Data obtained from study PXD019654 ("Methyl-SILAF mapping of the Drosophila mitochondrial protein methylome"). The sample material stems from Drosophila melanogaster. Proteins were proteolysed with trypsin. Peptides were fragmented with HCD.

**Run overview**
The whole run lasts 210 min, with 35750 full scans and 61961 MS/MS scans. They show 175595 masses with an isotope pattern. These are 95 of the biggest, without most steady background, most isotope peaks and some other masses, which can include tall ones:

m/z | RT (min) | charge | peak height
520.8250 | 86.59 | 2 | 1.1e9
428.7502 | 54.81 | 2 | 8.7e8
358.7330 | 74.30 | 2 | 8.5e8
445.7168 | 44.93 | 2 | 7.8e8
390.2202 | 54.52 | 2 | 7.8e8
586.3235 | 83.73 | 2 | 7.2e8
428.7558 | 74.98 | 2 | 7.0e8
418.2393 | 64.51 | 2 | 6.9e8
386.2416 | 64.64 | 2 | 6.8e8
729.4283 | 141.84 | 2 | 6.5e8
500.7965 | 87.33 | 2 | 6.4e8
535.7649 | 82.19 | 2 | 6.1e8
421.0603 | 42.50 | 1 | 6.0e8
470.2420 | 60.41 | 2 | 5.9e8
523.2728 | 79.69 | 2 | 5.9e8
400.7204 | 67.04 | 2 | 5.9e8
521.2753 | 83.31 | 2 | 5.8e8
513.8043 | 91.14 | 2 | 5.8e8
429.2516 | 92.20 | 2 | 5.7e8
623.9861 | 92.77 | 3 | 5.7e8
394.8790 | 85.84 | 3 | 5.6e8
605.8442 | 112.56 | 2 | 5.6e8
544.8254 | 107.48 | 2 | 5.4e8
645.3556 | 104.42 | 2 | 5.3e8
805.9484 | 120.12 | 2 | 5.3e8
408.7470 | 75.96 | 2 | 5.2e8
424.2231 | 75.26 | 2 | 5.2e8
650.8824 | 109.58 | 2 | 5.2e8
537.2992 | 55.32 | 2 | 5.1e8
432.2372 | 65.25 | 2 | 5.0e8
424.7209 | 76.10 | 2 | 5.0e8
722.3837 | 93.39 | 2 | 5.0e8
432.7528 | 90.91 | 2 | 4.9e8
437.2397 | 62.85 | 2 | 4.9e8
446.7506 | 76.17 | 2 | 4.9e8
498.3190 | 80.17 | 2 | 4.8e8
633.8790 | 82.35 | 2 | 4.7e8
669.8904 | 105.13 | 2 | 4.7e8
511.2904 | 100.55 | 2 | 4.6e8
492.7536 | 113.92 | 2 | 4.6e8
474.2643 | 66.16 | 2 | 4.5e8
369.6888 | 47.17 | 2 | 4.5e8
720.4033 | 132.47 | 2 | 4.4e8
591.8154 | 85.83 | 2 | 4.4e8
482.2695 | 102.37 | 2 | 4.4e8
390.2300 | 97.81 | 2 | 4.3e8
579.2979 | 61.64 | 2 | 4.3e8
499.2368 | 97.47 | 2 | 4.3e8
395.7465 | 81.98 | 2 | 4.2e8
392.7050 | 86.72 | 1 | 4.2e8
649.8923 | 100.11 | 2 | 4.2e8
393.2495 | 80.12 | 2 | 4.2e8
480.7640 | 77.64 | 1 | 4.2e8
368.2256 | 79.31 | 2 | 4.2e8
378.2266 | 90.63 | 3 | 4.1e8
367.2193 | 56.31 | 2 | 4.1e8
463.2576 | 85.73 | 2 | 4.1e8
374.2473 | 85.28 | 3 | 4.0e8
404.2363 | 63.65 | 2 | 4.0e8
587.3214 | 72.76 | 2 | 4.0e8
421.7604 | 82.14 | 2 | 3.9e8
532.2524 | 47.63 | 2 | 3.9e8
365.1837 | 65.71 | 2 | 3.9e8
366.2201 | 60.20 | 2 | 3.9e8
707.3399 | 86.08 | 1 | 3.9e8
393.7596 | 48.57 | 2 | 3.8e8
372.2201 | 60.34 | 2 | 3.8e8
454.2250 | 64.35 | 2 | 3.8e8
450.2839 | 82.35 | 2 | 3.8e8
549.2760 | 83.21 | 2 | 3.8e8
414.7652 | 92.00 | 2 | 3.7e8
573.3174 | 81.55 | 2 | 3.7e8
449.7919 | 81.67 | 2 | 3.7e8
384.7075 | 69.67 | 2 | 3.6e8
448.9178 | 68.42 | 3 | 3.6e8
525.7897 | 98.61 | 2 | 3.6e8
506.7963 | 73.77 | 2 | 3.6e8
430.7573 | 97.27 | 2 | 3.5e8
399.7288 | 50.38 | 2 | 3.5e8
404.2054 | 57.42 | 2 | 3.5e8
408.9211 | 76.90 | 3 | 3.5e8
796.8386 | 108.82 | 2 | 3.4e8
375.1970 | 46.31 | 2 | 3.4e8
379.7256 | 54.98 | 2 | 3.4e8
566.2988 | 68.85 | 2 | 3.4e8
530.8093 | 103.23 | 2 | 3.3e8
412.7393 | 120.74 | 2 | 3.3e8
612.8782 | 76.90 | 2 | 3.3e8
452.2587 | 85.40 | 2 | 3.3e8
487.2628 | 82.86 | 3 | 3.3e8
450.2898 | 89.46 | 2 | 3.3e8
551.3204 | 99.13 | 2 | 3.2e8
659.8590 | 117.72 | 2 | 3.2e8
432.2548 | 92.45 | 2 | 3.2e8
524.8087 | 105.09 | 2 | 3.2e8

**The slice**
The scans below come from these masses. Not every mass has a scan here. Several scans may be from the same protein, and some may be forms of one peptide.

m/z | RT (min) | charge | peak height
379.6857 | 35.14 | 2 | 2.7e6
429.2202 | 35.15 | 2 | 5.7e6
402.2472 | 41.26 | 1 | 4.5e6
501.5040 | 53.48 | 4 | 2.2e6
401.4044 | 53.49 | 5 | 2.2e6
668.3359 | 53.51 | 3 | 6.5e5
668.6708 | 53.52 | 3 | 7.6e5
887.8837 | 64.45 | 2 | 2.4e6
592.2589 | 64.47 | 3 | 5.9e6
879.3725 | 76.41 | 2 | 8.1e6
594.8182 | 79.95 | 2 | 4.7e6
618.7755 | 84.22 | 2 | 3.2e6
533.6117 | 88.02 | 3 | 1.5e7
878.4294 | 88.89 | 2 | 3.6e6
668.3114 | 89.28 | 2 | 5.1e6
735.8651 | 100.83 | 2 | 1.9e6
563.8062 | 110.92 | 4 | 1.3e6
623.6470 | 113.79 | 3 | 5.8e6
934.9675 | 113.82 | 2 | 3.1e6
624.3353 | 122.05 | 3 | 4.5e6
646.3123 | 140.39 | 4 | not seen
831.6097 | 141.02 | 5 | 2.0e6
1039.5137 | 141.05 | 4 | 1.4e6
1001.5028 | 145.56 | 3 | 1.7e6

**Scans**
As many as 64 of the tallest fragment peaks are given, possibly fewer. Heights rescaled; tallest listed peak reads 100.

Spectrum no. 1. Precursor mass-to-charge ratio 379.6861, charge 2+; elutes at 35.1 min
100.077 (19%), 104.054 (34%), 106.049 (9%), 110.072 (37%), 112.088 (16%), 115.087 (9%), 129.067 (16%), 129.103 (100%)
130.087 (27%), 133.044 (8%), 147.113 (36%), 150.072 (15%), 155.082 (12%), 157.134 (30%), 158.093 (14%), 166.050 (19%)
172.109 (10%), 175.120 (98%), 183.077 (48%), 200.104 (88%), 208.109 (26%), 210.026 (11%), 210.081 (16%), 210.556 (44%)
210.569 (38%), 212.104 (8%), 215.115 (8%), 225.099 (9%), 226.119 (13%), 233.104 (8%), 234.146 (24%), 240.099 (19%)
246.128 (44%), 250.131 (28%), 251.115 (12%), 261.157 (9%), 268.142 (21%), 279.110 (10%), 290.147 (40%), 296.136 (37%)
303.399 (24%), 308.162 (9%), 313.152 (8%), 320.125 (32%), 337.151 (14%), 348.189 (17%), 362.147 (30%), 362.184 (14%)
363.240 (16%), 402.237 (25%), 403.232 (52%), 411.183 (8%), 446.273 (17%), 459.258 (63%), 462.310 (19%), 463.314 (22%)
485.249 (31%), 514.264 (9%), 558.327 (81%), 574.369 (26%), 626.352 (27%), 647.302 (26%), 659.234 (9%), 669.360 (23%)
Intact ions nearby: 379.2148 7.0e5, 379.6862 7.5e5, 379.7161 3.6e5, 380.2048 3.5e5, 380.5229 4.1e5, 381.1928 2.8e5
Rank 1: C[Carbamidomethyl]IHSGGK
Confidence: 0.50
Protein: Cathepsin B, isoform A (CtsB, Q9VY87), if the peptide is right
Annotation: Imm-H = 110.07, y1-H2O = 129.10, y1-NH3 = 130.09, a1 = 133.04, y1 = 147.11, a2 = 246.13, y3 = 261.16, y4 = 348.19, b3 = 411.18, y5 = 485.25

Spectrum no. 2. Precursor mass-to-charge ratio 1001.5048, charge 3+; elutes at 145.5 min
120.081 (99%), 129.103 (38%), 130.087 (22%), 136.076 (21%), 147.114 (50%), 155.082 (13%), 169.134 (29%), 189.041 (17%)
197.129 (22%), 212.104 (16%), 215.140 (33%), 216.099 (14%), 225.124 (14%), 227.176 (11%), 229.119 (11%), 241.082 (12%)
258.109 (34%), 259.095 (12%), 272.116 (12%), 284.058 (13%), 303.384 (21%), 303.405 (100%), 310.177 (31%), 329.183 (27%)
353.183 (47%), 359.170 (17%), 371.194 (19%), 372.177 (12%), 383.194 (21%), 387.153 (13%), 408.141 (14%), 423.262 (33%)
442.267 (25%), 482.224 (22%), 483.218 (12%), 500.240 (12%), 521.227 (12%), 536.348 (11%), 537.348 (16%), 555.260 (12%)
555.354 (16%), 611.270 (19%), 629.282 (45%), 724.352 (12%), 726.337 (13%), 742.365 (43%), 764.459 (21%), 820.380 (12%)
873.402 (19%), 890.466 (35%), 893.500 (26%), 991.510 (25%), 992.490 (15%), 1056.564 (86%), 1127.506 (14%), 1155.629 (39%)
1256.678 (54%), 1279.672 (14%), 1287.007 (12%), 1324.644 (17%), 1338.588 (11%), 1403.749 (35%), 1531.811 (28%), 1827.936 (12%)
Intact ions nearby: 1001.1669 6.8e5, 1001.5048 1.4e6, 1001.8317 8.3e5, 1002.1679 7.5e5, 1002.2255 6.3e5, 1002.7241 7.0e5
Rank 1: EIQEEIMTNGPVEGAFTVYEDLILYK via the M+1 peak
Confidence: 0.98
Protein: Cathepsin B, isoform A (CtsB, Q9VY87)
Annotation: Imm-F = 120.08, y1-H2O = 129.10, y1-NH3 = 130.09, Imm-Y = 136.08, y1 = 147.11, GP internal = 155.08, PV-CO internal = 169.13, PV internal = 197.13, a2 = 215.14, TN internal = 216.10, b2-H2O = 225.12, LI internal = 227.18, VE internal = 229.12, EE-H2O internal = 241.08, QE internal = 258.11, EE internal = 259.10, y2 = 310.18, b3-H2O = 353.18, b3 = 371.19, EEI internal = 372.18, GPVE internal = 383.19, QEE internal = 387.15, YED internal = 408.14, y3 = 423.26, b4-H2O = 482.22, b4 = 500.24, YEDL internal = 521.23, y4 = 536.35, y4 isotope = 537.35, b5-H2O = 611.27, b5 = 629.28, b6-H2O = 724.35, b6 = 742.37, y6 = 764.46, b7 = 873.40, y7 = 893.50, y8 = 1056.56, b10-H2O = 1127.51, y9 = 1155.63, y10 = 1256.68, y11 = 1403.75, y13 = 1531.81

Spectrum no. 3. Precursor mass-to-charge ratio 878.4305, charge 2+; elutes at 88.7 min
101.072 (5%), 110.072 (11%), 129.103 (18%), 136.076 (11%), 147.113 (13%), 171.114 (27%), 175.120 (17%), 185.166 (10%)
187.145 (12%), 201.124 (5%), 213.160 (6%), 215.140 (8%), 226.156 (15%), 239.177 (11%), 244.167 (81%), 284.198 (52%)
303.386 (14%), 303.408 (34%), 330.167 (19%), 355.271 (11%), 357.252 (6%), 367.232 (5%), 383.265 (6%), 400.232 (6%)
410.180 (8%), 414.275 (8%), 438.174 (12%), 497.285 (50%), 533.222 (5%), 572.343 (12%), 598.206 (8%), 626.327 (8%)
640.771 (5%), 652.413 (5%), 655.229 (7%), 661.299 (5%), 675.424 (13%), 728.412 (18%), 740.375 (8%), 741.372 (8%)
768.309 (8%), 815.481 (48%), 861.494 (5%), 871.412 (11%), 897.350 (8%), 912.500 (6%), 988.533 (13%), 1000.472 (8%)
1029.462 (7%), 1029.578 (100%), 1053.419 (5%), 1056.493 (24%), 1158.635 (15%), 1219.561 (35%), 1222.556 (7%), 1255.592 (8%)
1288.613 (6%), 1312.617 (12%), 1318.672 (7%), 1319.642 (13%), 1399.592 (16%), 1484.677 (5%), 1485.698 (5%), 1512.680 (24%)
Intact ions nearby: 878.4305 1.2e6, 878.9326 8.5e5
Rank 1: GQDHC[Carbamidomethyl]GIESSISAGLPK
Confidence: 0.90
Protein: Cathepsin B, isoform A (CtsB, Q9VY87)
Annotation: Imm-Q = 101.07, Imm-H = 110.07, y1-H2O = 129.10, y1 = 147.11, y2-H2O = 226.16, y2 = 244.17, IES internal = 330.17, y3 = 357.25, a4 = 410.18, y4 = 414.28, b4 = 438.17, y6 = 572.34, b5 = 598.21, b6 = 655.23, b7 = 768.31, b8 = 897.35, y10 = 988.53, b10-H2O = 1053.42, y12 = 1158.64, y13 = 1318.67, b14 = 1399.59, a15 = 1484.68, b15 = 1512.68

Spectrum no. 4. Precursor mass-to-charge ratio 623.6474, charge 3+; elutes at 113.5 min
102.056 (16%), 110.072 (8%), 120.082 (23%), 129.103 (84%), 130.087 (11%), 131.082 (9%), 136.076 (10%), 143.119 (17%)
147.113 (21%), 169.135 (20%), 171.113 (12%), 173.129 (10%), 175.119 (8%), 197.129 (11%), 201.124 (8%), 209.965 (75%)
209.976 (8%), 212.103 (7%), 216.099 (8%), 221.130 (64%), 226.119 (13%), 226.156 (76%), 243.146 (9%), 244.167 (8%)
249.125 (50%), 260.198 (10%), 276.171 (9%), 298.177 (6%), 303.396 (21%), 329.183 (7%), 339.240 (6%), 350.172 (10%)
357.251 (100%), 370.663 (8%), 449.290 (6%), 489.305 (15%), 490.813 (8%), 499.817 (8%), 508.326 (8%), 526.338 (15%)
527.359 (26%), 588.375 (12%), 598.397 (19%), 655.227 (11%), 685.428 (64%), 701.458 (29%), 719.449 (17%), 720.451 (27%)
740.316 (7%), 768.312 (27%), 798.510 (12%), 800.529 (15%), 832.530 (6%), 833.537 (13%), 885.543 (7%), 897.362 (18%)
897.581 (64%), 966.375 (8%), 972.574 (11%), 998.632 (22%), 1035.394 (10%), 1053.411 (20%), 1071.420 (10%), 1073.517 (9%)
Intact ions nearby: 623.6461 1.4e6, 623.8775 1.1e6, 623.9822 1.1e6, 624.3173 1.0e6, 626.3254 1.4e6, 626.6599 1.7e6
Against scan 3, this peptide measures about 113.07 Da heavier. Shared peaks include scan 3's b6, b7 and b8. Shifted by that mass: that scan's y4 to 527.36 (y5 here), y6 to 685.43 (y7 here).
Rank 1: GQDHC[Carbamidomethyl]GIESSISAGLPKL
Confidence: 0.99
Protein: Cathepsin B, isoform A (CtsB, Q9VY87)
Annotation: Imm-E = 102.06, Imm-H = 110.07, SAG internal = 216.10, y2 = 260.20, ISAG internal = 329.18, y3-H2O = 339.24, y3 = 357.25, y5 = 527.36, y6 = 598.40, b6 = 655.23, y7 = 685.43, a7 = 740.32, b7 = 768.31, y8 = 798.51, y9 = 885.54, b8 = 897.36, b9-H2O = 966.38, y10 = 972.57, b10-H2O = 1053.41, b10 = 1071.42

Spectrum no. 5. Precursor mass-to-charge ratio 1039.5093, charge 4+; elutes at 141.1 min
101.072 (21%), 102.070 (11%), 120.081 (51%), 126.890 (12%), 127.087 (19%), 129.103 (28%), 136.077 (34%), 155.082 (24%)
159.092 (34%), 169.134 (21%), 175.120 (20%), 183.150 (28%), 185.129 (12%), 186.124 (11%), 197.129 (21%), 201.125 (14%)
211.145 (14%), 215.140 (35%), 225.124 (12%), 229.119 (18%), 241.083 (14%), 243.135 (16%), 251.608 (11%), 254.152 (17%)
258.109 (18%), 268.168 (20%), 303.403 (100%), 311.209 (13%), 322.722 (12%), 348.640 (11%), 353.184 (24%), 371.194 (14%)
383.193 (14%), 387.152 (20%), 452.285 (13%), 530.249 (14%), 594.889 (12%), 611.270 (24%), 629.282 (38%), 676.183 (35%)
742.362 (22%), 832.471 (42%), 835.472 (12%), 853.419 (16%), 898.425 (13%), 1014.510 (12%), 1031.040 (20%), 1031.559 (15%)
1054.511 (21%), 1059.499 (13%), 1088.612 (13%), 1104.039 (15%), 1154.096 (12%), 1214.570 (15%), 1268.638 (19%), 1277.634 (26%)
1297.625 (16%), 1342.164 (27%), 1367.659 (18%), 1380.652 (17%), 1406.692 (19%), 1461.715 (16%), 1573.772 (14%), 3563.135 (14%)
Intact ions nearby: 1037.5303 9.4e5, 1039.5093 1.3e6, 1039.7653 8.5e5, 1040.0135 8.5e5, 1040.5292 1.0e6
Rank 1: EIQEEIMTN[Deamidated]GPVEGAFTVYEDLILYKDGVYQHEHGK via the M+2 peak
Confidence: 0.50
Other contenders: EIQEEIMTNGPVEGAFTVYEDLILYKDGVYQHEHGK via the M+3 peak (0.40)
A deamidated peptide is hard to tell from a heavier isotope of the unmodified one.
Protein: Cathepsin B, isoform A (CtsB, Q9VY87)
Annotation for the leading candidate: Imm-Q = 101.07, Imm-F = 120.08, y1-H2O = 129.10, Imm-Y = 136.08, y2-H2O = 186.12, a2 = 215.14, b2-H2O = 225.12, b2 = 243.14, GPV internal = 254.15, EGA internal = 258.11, b3-H2O = 353.18, b3 = 371.19, GPVE internal = 383.19, QEE internal = 387.15, b5-H2O = 611.27, b5 = 629.28, b6 = 742.36, y7 = 898.43, y9 = 1054.51, y18^2 = 1104.04, y21-H2O^2 = 1268.64, y21^2 = 1277.63, y11 = 1297.63, y13 = 1573.77

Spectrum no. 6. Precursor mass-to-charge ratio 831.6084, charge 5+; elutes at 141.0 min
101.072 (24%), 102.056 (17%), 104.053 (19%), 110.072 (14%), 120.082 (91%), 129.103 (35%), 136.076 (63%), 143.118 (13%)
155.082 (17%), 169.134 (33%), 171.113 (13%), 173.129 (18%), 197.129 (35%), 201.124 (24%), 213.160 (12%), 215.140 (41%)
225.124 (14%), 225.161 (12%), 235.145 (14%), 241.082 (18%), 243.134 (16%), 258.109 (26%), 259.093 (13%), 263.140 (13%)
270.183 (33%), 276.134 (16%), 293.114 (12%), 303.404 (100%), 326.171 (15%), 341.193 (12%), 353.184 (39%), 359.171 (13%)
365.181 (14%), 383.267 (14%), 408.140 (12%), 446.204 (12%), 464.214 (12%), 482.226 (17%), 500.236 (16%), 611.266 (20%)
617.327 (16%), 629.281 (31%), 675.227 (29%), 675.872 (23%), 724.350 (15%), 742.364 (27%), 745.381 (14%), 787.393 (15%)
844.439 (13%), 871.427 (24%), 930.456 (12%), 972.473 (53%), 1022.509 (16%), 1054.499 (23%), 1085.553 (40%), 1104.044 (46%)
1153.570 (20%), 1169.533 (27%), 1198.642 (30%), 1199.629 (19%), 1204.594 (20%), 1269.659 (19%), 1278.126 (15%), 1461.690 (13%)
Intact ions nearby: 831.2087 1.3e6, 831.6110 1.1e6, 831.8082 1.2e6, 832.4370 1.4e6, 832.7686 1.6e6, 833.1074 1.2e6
Rank 1: EIQEEIMTNGPVEGAFTVYEDLILYKDGVYQHEHGK via the M+2 peak
Confidence: 0.45
Other contenders: EIQEEIMTN[Deamidated]GPVEGAFTVYEDLILYKDGVYQHEHGK via the M+1 peak (0.45)
A deamidated peptide is hard to tell from a heavier isotope of the unmodified one.
Protein: Cathepsin B, isoform A (CtsB, Q9VY87)
Annotation for the leading candidate: Imm-Q = 101.07, a1 = 102.06, Imm-M = 104.05, Imm-H = 110.07, Imm-F = 120.08, y1-H2O = 129.10, Imm-Y = 136.08, GP internal = 155.08, PV-CO internal = 169.13, TV-CO internal = 173.13, PV internal = 197.13, TV internal = 201.12, a2 = 215.14, b2-H2O = 225.12, VY-CO internal = 235.15, EE-H2O internal = 241.08, b2 = 243.13, QE internal = 258.11, EE internal = 259.09, VY internal = 263.14, GAF internal = 276.13, YE internal = 293.11, PVE internal = 326.17, y3 = 341.19, b3-H2O = 353.18, y6-H2O^2 = 359.17, YED internal = 408.14, YKDG internal = 464.21, b4-H2O = 482.23, b4 = 500.24, b5-H2O = 611.27, b5 = 629.28, b6-H2O = 724.35, b6 = 742.36, y13^2 = 787.39, y17^2 = 1022.51, y9 = 1054.50, y18^2 = 1104.04, y19^2 = 1153.57, y10 = 1169.53

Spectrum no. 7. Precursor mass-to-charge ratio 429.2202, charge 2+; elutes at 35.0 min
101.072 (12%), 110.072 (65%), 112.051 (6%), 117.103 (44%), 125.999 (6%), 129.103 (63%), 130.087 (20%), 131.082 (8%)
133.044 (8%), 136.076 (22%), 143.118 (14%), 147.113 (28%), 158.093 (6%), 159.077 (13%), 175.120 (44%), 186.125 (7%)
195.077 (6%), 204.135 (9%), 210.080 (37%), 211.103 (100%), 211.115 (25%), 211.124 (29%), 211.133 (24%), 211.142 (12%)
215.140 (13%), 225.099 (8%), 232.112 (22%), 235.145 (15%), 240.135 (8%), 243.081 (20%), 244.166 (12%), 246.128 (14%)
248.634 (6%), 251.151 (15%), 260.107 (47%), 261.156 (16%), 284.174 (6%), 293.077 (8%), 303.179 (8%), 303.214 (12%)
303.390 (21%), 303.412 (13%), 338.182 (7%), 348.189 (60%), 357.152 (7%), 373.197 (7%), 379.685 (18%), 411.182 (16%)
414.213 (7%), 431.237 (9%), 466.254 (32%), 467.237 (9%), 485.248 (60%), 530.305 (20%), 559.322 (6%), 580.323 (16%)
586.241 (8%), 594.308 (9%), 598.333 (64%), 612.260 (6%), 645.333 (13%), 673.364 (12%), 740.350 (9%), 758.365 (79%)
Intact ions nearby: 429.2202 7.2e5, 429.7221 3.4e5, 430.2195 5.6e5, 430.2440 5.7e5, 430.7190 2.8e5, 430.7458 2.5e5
Rank 1: VC[Carbamidomethyl]IHSGGK
Confidence: 0.99
Protein: Cathepsin B, isoform A (CtsB, Q9VY87)
Annotation: Imm-H = 110.07, y1-H2O = 129.10, y1-NH3 = 130.09, Imm-C(cam) = 133.04, y1 = 147.11, y2-H2O = 186.13, y2 = 204.14, a2 = 232.11, b2 = 260.11, y3 = 261.16, IHS internal = 338.18, y4 = 348.19, y7^2 = 379.69, C[Carbamidomethyl]IH internal = 411.18, y5-H2O = 467.24, y5 = 485.25, y6-H2O = 580.32, y6 = 598.33, y7-H2O = 740.35, y7 = 758.37

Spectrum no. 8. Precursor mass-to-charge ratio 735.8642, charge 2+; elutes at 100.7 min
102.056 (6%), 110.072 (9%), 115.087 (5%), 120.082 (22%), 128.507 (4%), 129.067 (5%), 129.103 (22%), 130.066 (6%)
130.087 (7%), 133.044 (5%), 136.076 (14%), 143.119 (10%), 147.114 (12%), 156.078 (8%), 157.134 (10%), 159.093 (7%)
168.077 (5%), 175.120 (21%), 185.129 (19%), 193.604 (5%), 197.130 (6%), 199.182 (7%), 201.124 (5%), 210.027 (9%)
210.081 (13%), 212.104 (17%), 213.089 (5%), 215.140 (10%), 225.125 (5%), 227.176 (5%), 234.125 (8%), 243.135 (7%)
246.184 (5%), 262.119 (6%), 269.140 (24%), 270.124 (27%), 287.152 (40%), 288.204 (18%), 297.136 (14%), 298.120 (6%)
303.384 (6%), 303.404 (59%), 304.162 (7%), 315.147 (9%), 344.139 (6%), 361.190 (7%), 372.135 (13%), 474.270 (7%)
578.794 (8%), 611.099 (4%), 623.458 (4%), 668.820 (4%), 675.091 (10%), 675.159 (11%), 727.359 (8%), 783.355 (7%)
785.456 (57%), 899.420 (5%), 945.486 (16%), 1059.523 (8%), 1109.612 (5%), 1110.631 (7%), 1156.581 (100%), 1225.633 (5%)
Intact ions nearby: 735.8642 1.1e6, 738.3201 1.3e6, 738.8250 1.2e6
Rank 1: QWPNC[Carbamidomethyl]PTIGEIR
Confidence: 0.99
Protein: Cathepsin B, isoform A (CtsB, Q9VY87)
Annotation: Imm-E = 102.06, Imm-C(cam) = 133.04, Imm-W = 159.09, y1 = 175.12, a2 = 287.15, y2 = 288.20, b2-H2O = 297.14, b2-NH3 = 298.12, b2 = 315.15, PNC[Carbamidomethyl] internal = 372.14, y4 = 474.27, y10^2 = 578.79, prec-NH3^2 = 727.36, y7 = 785.46, y8 = 945.49, y9 = 1059.52, y10 = 1156.58

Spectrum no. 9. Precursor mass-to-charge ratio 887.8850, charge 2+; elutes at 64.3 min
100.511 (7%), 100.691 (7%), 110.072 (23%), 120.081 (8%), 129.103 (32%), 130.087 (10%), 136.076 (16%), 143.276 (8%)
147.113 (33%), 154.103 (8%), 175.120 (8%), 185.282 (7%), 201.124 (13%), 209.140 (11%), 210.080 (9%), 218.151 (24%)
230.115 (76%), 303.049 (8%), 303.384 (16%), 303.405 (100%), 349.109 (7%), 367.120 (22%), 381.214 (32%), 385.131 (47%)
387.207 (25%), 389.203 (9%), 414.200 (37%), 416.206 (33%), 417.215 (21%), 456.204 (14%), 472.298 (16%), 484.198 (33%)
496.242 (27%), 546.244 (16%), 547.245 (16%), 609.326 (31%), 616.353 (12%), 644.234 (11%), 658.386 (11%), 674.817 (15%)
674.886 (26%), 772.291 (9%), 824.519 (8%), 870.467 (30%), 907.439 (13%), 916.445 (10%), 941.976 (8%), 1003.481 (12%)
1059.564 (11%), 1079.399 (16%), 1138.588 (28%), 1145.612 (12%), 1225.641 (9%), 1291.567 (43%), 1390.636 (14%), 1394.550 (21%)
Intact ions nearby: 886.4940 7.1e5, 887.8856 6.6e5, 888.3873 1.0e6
Rank 1: C[Carbamidomethyl]SHVC[Carbamidomethyl]QSGYTVDYAK
Confidence: 0.99
Protein: Cathepsin B, isoform A (CtsB, Q9VY87)
Annotation: Imm-H = 110.07, y1-H2O = 129.10, y1-NH3 = 130.09, Imm-Y = 136.08, y1 = 147.11, y2-NH3 = 201.12, y2 = 218.15, b3-H2O = 367.12, y3 = 381.21, b3 = 385.13, a4 = 456.20, b4 = 484.20, y4 = 496.24, b5 = 644.23, b6 = 772.29, y8 = 916.45, y9 = 1003.48, b9 = 1079.40, y11 = 1291.57, y12 = 1390.64, b12 = 1394.55

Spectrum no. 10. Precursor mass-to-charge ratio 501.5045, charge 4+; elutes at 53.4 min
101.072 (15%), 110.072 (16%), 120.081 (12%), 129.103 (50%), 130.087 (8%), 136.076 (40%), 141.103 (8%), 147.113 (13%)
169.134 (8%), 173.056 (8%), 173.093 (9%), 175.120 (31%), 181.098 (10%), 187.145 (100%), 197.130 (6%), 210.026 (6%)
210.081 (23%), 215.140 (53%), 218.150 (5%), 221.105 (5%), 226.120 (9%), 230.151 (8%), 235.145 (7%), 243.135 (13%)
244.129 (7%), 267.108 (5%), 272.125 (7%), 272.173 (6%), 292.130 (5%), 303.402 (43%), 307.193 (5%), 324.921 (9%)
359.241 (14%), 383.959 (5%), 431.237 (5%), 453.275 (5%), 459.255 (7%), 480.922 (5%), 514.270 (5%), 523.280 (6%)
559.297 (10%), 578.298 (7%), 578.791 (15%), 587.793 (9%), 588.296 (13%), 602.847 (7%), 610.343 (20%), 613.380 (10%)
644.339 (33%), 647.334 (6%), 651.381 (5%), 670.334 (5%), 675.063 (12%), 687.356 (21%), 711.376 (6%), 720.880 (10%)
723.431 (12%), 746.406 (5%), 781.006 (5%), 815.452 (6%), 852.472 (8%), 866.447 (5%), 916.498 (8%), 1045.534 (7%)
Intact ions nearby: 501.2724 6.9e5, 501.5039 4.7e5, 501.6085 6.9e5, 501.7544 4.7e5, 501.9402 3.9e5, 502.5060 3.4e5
Rank 1: DGVYQHEHGKELGGHAIR
Confidence: 0.90
Protein: Cathepsin B, isoform A (CtsB, Q9VY87)
Annotation: Imm-Q = 101.07, Imm-H = 110.07, Imm-Y = 136.08, b2 = 173.06, y1 = 175.12, a3 = 244.13, b3 = 272.13, y3 = 359.24, y13^3 = 480.92, y6 = 610.34, y13^2 = 720.88, y7 = 723.43, y8 = 852.47, y15^2 = 866.45

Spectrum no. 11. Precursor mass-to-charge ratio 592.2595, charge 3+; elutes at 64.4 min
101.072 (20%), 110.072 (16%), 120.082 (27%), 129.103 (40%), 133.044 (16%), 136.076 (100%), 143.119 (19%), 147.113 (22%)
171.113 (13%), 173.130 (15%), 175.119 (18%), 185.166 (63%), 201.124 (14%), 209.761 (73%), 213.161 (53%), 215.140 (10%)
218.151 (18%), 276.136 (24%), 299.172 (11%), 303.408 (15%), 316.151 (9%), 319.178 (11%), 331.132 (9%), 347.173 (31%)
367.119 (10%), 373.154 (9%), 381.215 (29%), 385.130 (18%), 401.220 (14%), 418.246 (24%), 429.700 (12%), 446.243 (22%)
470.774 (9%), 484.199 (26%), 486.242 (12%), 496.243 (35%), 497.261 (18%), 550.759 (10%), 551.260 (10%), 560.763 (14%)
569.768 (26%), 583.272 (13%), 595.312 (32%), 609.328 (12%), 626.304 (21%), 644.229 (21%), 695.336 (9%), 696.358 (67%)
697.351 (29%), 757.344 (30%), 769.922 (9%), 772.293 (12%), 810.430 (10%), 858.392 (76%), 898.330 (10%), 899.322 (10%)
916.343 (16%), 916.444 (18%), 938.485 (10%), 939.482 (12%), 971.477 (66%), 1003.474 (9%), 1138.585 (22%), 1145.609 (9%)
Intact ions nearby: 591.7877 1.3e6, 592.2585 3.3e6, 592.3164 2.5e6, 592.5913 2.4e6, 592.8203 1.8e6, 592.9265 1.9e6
The same neutral mass as scan 9, in a different charge state and at about the same time. Shared peaks include scan 9's b5, b6, y1, y2, y3, y4, y8 and y9.
Rank 1: C[Carbamidomethyl]SHVC[Carbamidomethyl]QSGYTVDYAK
Confidence: 0.99
Protein: Cathepsin B, isoform A (CtsB, Q9VY87)
Annotation: Imm-Q = 101.07, Imm-H = 110.07, y1-H2O = 129.10, a1 = 133.04, Imm-Y = 136.08, y1 = 147.11, y2-NH3 = 201.12, y2 = 218.15, TVD internal = 316.15, b3-H2O = 367.12, y3 = 381.22, b3 = 385.13, b4 = 484.20, y4 = 496.24, y5 = 595.31, b5 = 644.23, y6 = 696.36, b6 = 772.29, b8-H2O = 898.33, b8-NH3 = 899.32, b8 = 916.34, y8 = 916.44, y9 = 1003.47

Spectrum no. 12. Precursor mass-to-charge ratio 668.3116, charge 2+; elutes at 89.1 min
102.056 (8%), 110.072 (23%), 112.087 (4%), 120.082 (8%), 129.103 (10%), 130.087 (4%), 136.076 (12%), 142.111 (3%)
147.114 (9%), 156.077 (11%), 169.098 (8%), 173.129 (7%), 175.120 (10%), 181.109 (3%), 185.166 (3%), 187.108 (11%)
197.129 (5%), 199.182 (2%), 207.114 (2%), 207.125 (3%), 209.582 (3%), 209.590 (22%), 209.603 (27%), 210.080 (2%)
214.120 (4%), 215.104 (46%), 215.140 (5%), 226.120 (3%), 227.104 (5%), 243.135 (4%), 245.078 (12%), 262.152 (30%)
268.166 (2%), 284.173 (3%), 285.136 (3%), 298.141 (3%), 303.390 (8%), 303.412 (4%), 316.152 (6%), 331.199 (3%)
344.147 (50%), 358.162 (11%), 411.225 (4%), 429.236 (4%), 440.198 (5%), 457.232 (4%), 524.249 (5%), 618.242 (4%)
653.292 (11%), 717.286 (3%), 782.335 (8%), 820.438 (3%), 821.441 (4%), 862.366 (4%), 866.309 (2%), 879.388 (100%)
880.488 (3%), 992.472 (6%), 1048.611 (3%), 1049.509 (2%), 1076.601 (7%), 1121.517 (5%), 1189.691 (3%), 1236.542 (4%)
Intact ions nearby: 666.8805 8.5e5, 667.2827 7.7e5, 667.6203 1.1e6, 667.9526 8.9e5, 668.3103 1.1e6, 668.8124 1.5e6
Rank 1: VDELPEEFDSR
Confidence: 0.99
Protein: Cathepsin B, isoform A (CtsB, Q9VY87)
Annotation: Imm-E = 102.06, Imm-R-NH3 = 112.09, Imm-F = 120.08, y1 = 175.12, a2 = 187.11, b2 = 215.10, EL-CO internal = 215.14, PE internal = 227.10, EL internal = 243.14, DE internal = 245.08, y2 = 262.15, a3 = 316.15, b3 = 344.15, DEL internal = 358.16, a4 = 429.24, y7^2 = 440.20, b4 = 457.23, y4 = 524.25, PEEFD internal = 618.24, y5 = 653.29, y6 = 782.34, y7-NH3 = 862.37, y7 = 879.39, y8 = 992.47, y9 = 1121.52, y10 = 1236.54

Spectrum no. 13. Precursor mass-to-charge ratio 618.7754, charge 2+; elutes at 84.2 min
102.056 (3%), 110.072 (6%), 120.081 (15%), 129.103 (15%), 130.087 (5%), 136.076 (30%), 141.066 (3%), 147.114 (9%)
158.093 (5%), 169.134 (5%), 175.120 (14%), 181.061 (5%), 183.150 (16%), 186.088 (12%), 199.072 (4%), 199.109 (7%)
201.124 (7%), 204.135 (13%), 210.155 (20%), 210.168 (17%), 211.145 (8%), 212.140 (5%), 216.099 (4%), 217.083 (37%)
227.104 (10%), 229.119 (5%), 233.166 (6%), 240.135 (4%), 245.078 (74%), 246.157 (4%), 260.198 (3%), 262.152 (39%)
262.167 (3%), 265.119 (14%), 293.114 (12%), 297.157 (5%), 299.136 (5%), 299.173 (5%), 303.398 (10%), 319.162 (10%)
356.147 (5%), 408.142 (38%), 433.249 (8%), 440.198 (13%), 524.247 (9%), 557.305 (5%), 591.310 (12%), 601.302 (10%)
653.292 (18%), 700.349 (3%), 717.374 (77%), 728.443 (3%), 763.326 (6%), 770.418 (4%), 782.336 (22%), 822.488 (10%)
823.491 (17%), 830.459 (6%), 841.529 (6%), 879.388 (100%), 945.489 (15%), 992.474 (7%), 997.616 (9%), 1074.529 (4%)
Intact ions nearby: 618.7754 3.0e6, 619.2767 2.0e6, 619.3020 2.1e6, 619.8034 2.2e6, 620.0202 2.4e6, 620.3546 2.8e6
Relative to scan 12, this peptide measures about 99.07 Da lighter. Shared peaks include scan 12's y1, y2, y4, y5, y6, y7, y7^2 and y8. Moved by the same mass: that scan's b3 to 245.08 (b2 here).
Rank 1: DELPEEFDSR
Confidence: 0.99
Protein: Cathepsin B, isoform A (CtsB, Q9VY87)
Annotation: Imm-E = 102.06, Imm-F = 120.08, y1-NH3 = 158.09, y1 = 175.12, LP-CO internal = 183.15, PE-CO internal = 199.11, LP internal = 211.15, a2 = 217.08, PE internal = 227.10, b2 = 245.08, y2 = 262.15, PEE internal = 356.15, y7^2 = 440.20, y4 = 524.25, y5 = 653.29, y6 = 782.34, y7 = 879.39, y8 = 992.47

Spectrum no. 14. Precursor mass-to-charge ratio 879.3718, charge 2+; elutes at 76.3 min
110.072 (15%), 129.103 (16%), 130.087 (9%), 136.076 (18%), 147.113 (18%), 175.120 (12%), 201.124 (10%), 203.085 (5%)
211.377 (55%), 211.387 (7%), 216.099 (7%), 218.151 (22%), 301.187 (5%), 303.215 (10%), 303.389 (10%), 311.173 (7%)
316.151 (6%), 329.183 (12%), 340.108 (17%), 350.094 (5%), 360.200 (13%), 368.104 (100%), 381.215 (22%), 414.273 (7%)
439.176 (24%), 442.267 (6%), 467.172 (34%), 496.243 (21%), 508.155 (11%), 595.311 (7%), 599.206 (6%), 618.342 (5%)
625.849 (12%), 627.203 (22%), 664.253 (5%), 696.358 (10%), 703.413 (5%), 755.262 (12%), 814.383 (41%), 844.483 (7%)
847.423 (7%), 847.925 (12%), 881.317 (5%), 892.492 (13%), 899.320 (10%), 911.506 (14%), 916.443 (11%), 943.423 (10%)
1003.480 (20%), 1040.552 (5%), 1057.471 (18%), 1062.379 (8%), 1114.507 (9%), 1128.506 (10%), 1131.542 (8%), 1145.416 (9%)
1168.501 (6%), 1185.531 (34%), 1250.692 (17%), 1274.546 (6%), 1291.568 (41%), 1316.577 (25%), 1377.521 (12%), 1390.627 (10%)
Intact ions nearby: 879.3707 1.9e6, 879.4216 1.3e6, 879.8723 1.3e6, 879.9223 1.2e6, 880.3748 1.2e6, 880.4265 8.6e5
Against scan 9, the neutral mass is about 17.03 Da lighter. Shared peaks include that scan's y1, y2, y3, y4, y8, y9, y11 and y12. Shifted by that mass: scan 9's b3 to 368.10, b4 to 467.17, b5 to 627.20, b6 to 755.26, b9 to 1062.38.
Rank 1: C[Pyro-carbamidomethyl]SHVC[Carbamidomethyl]QSGYTVDYAK
Confidence: 0.70
Protein: Cathepsin B, isoform A (CtsB, Q9VY87), if the peptide is right
Annotation: Imm-H = 110.07, y1-H2O = 129.10, y1-NH3 = 130.09, Imm-Y = 136.08, y1 = 147.11, y2-NH3 = 201.12, QS internal = 216.10, y2 = 218.15, TVD internal = 316.15, a3 = 340.11, b3-H2O = 350.09, b3 = 368.10, y3 = 381.22, a4 = 439.18, b4 = 467.17, y4 = 496.24, y5 = 595.31, a5 = 599.21, b5 = 627.20, y6 = 696.36, b6 = 755.26, b8 = 899.32, y8 = 916.44, y9 = 1003.48, b9 = 1062.38, y10-NH3 = 1114.51, y10 = 1131.54, b10-H2O = 1145.42, y11-NH3 = 1274.55, y11 = 1291.57, b12 = 1377.52, y12 = 1390.63

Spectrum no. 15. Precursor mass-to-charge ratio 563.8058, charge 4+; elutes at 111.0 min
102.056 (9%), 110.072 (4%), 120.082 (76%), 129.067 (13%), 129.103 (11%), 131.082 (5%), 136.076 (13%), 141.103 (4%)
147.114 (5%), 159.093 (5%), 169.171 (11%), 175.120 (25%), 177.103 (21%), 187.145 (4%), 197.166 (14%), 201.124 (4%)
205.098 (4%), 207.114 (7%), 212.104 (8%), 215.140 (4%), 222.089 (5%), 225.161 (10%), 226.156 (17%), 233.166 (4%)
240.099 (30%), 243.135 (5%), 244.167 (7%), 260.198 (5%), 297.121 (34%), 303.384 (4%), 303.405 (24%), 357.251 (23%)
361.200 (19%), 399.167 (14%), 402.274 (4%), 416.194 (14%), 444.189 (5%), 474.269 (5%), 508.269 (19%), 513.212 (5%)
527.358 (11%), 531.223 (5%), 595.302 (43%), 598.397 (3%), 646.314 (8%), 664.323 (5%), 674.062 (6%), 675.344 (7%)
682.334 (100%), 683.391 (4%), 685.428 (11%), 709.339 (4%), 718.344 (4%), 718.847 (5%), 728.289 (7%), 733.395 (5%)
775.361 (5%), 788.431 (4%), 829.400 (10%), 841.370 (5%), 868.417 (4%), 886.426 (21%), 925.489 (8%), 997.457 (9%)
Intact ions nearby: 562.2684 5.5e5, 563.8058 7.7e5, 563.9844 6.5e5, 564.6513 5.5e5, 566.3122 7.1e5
Rank 1: ILRGQDHC[Carbamidomethyl]GIESSISAGLPKL via the M+1 peak
Confidence: 0.90
Protein: Cathepsin B, isoform A (CtsB, Q9VY87)
Annotation: Imm-E = 102.06, Imm-H = 110.07, y2 = 260.20, y3 = 357.25, y5 = 527.36, y6 = 598.40, b6 = 683.39, y7 = 685.43, b13-H2O^2 = 718.34, b13-H2O^2 isotope = 718.85

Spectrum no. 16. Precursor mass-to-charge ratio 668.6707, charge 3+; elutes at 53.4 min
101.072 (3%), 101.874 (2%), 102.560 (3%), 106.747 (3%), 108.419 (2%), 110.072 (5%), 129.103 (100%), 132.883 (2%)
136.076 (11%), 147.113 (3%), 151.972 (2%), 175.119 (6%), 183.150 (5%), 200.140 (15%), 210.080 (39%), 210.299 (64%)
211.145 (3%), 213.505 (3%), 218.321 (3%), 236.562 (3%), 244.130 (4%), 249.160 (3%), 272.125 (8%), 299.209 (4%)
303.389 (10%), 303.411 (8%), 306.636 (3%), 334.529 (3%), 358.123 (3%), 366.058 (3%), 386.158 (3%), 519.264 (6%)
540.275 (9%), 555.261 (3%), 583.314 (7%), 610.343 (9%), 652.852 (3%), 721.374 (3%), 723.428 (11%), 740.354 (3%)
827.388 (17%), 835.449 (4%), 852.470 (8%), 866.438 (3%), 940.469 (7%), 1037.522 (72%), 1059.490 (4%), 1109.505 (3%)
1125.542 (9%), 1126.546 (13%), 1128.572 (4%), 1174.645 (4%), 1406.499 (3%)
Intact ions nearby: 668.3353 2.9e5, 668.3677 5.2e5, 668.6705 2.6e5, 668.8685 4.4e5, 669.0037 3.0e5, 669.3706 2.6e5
Rank 1: DGVYQHEHGKELGGHAIR via the M+1 peak
Confidence: 0.90
Protein: Cathepsin B, isoform A (CtsB, Q9VY87)
Annotation: Imm-Q = 101.07, Imm-H = 110.07, Imm-Y = 136.08, y1 = 175.12, a3 = 244.13, b3 = 272.13, y6 = 610.34, y7 = 723.43, y8-NH3 = 835.45, y8 = 852.47, y15^2 = 866.44, y11 = 1174.65

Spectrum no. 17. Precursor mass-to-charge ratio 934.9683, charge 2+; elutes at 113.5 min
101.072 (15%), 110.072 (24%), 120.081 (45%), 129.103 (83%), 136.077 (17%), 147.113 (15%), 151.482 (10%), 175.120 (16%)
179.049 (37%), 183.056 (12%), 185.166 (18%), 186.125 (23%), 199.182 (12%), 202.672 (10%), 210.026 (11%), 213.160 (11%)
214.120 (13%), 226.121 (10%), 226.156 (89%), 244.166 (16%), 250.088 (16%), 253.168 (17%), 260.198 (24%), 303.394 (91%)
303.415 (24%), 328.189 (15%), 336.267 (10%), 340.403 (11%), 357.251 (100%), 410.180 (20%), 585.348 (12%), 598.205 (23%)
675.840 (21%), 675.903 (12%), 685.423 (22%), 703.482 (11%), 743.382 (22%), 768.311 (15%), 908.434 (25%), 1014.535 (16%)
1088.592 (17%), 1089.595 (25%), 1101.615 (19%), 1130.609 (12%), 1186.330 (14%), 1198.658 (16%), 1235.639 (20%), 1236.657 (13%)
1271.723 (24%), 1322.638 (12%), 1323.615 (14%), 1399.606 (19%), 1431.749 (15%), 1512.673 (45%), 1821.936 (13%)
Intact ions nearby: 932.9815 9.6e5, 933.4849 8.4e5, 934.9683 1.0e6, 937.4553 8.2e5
The same neutral mass as scan 4, in a different charge state and at about the same time. Shared peaks include scan 4's b7, y2, y3 and y7.
Rank 1: GQDHC[Carbamidomethyl]GIESSISAGLPKL
Confidence: 0.90
Protein: Cathepsin B, isoform A (CtsB, Q9VY87)
Annotation: Imm-Q = 101.07, Imm-H = 110.07, y2 = 260.20, y3 = 357.25, b5 = 598.21, y7 = 685.42, b7 = 768.31, y11 = 1101.62, y13 = 1271.72, b14 = 1399.61, y14 = 1431.75, b15 = 1512.67

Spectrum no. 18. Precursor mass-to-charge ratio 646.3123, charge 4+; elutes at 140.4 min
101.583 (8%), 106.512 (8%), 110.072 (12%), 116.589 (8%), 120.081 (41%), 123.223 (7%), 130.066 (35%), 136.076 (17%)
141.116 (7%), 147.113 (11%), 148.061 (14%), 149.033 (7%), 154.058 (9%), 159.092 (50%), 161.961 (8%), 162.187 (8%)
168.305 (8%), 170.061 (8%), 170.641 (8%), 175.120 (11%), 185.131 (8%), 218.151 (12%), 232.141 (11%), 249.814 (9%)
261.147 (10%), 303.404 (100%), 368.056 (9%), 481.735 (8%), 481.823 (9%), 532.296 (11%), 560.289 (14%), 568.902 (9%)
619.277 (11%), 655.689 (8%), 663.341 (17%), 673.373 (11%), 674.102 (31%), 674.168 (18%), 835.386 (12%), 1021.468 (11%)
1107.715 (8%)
Rank 1: IPYWLIGNSWNTDWGDHGFFR via the M+1 peak
Confidence: 0.85
Protein: Cathepsin B, isoform A (CtsB, Q9VY87)
Annotation: Imm-H = 110.07, Imm-F = 120.08, Imm-Y = 136.08, Imm-W = 159.09, y1 = 175.12, a4 = 532.30, b4 = 560.29, y10^2 = 619.28, y5 = 663.34, b5 = 673.37, y7 = 835.39, y8 = 1021.47

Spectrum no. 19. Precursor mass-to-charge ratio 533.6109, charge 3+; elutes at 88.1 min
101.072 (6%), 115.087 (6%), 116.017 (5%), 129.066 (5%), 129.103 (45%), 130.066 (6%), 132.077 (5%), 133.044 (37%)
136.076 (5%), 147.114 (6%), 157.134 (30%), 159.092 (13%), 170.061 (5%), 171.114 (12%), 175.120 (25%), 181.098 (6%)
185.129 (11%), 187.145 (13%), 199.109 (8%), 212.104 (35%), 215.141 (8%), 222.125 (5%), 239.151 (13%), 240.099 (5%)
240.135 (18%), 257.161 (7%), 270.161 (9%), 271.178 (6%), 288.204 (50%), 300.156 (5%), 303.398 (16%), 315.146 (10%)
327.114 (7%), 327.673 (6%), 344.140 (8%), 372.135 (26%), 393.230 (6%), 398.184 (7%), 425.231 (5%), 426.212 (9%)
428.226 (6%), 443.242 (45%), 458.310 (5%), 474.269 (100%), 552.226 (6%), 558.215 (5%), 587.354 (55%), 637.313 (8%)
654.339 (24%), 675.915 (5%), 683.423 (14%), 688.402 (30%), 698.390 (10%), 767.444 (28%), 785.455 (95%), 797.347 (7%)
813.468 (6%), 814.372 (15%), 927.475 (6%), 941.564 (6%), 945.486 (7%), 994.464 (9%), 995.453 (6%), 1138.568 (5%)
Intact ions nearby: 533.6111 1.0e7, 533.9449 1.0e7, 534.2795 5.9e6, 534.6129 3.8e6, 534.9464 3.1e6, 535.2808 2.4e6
Compared with scan 8, the neutral mass is about 128.10 Da heavier. Recurring here: scan 8's y1, y2, y4, y7 and y8. Moved by the same mass: scan 8's b2 to 443.24 (b3 here).
Rank 1: KQWPNC[Carbamidomethyl]PTIGEIR
Confidence: 0.99
Protein: Cathepsin B, isoform A (CtsB, Q9VY87)
Annotation: Imm-Q = 101.07, Imm-C(cam) = 133.04, Imm-W = 159.09, IG internal = 171.11, y1 = 175.12, PT-H2O internal = 181.10, TI-CO internal = 187.15, PT internal = 199.11, PN internal = 212.10, TI internal = 215.14, b3^2 = 222.13, b2-H2O = 239.15, b2-NH3 = 240.14, b2 = 257.16, y2-NH3 = 271.18, y2 = 288.20, IGE internal = 300.16, QW internal = 315.15, b5^2 = 327.67, PNC[Carbamidomethyl] internal = 372.14, y7^2 = 393.23, WPN internal = 398.18, b3-H2O = 425.23, b3-NH3 = 426.21, b3 = 443.24, y4 = 474.27, WPNC[Carbamidomethyl] internal = 558.22, y5 = 587.35, b5-NH3 = 637.31, b5 = 654.34, y6 = 688.40, y7-H2O = 767.44, y7 = 785.46, b6-NH3 = 797.35, b6 = 814.37, y8-H2O = 927.48, y8 = 945.49, b8-H2O = 994.46, b8-NH3 = 995.45, y10-H2O = 1138.57

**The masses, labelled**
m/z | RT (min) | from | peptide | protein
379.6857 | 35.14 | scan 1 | C[Carbamidomethyl]IHSGGK (only a guess) | CtsB, if the peptide is right
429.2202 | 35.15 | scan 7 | VC[Carbamidomethyl]IHSGGK | CtsB
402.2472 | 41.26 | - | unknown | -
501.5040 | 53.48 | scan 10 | DGVYQHEHGKELGGHAIR | CtsB
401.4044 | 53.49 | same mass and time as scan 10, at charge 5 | DGVYQHEHGKELGGHAIR | CtsB
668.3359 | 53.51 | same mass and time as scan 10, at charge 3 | DGVYQHEHGKELGGHAIR | CtsB
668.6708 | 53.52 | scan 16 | DGVYQHEHGKELGGHAIR via the M+1 peak | CtsB
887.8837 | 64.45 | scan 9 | C[Carbamidomethyl]SHVC[Carbamidomethyl]QSGYTVDYAK | CtsB
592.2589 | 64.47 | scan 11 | C[Carbamidomethyl]SHVC[Carbamidomethyl]QSGYTVDYAK | CtsB
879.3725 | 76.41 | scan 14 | C[Pyro-carbamidomethyl]SHVC[Carbamidomethyl]QSGYTVDYAK (uncertain) | CtsB, if the peptide is right
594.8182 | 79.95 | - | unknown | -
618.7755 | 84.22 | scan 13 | DELPEEFDSR | CtsB
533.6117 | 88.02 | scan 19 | KQWPNC[Carbamidomethyl]PTIGEIR | CtsB
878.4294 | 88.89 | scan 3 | GQDHC[Carbamidomethyl]GIESSISAGLPK | CtsB
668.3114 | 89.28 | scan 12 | VDELPEEFDSR | CtsB
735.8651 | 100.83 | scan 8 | QWPNC[Carbamidomethyl]PTIGEIR | CtsB
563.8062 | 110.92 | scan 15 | ILRGQDHC[Carbamidomethyl]GIESSISAGLPKL via the M+1 peak | CtsB
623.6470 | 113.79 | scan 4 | GQDHC[Carbamidomethyl]GIESSISAGLPKL | CtsB
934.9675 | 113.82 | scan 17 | GQDHC[Carbamidomethyl]GIESSISAGLPKL | CtsB
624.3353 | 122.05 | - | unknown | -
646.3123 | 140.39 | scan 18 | IPYWLIGNSWNTDWGDHGFFR via the M+1 peak | CtsB
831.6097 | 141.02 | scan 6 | EIQEEIMTNGPVEGAFTVYEDLILYKDGVYQHEHGK via the M+2 peak (uncertain) | CtsB
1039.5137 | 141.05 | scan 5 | EIQEEIMTN[Deamidated]GPVEGAFTVYEDLILYKDGVYQHEHGK via the M+2 peak (uncertain) | CtsB
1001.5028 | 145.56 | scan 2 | EIQEEIMTNGPVEGAFTVYEDLILYK via the M+1 peak | CtsB

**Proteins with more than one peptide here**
- Scans 2, 3, 4, 5, 6, 7, 8, 9, 10, 11, 12, 13, 15, 16, 17, 18 and 19: 13 peptides of Cathepsin B, isoform A (CtsB, Q9VY87). These scans cover residues 84-107, 128-135, 213-227, 244-287 and 299-340 of its 340 residues. Scans 1 and 14 may belong here too.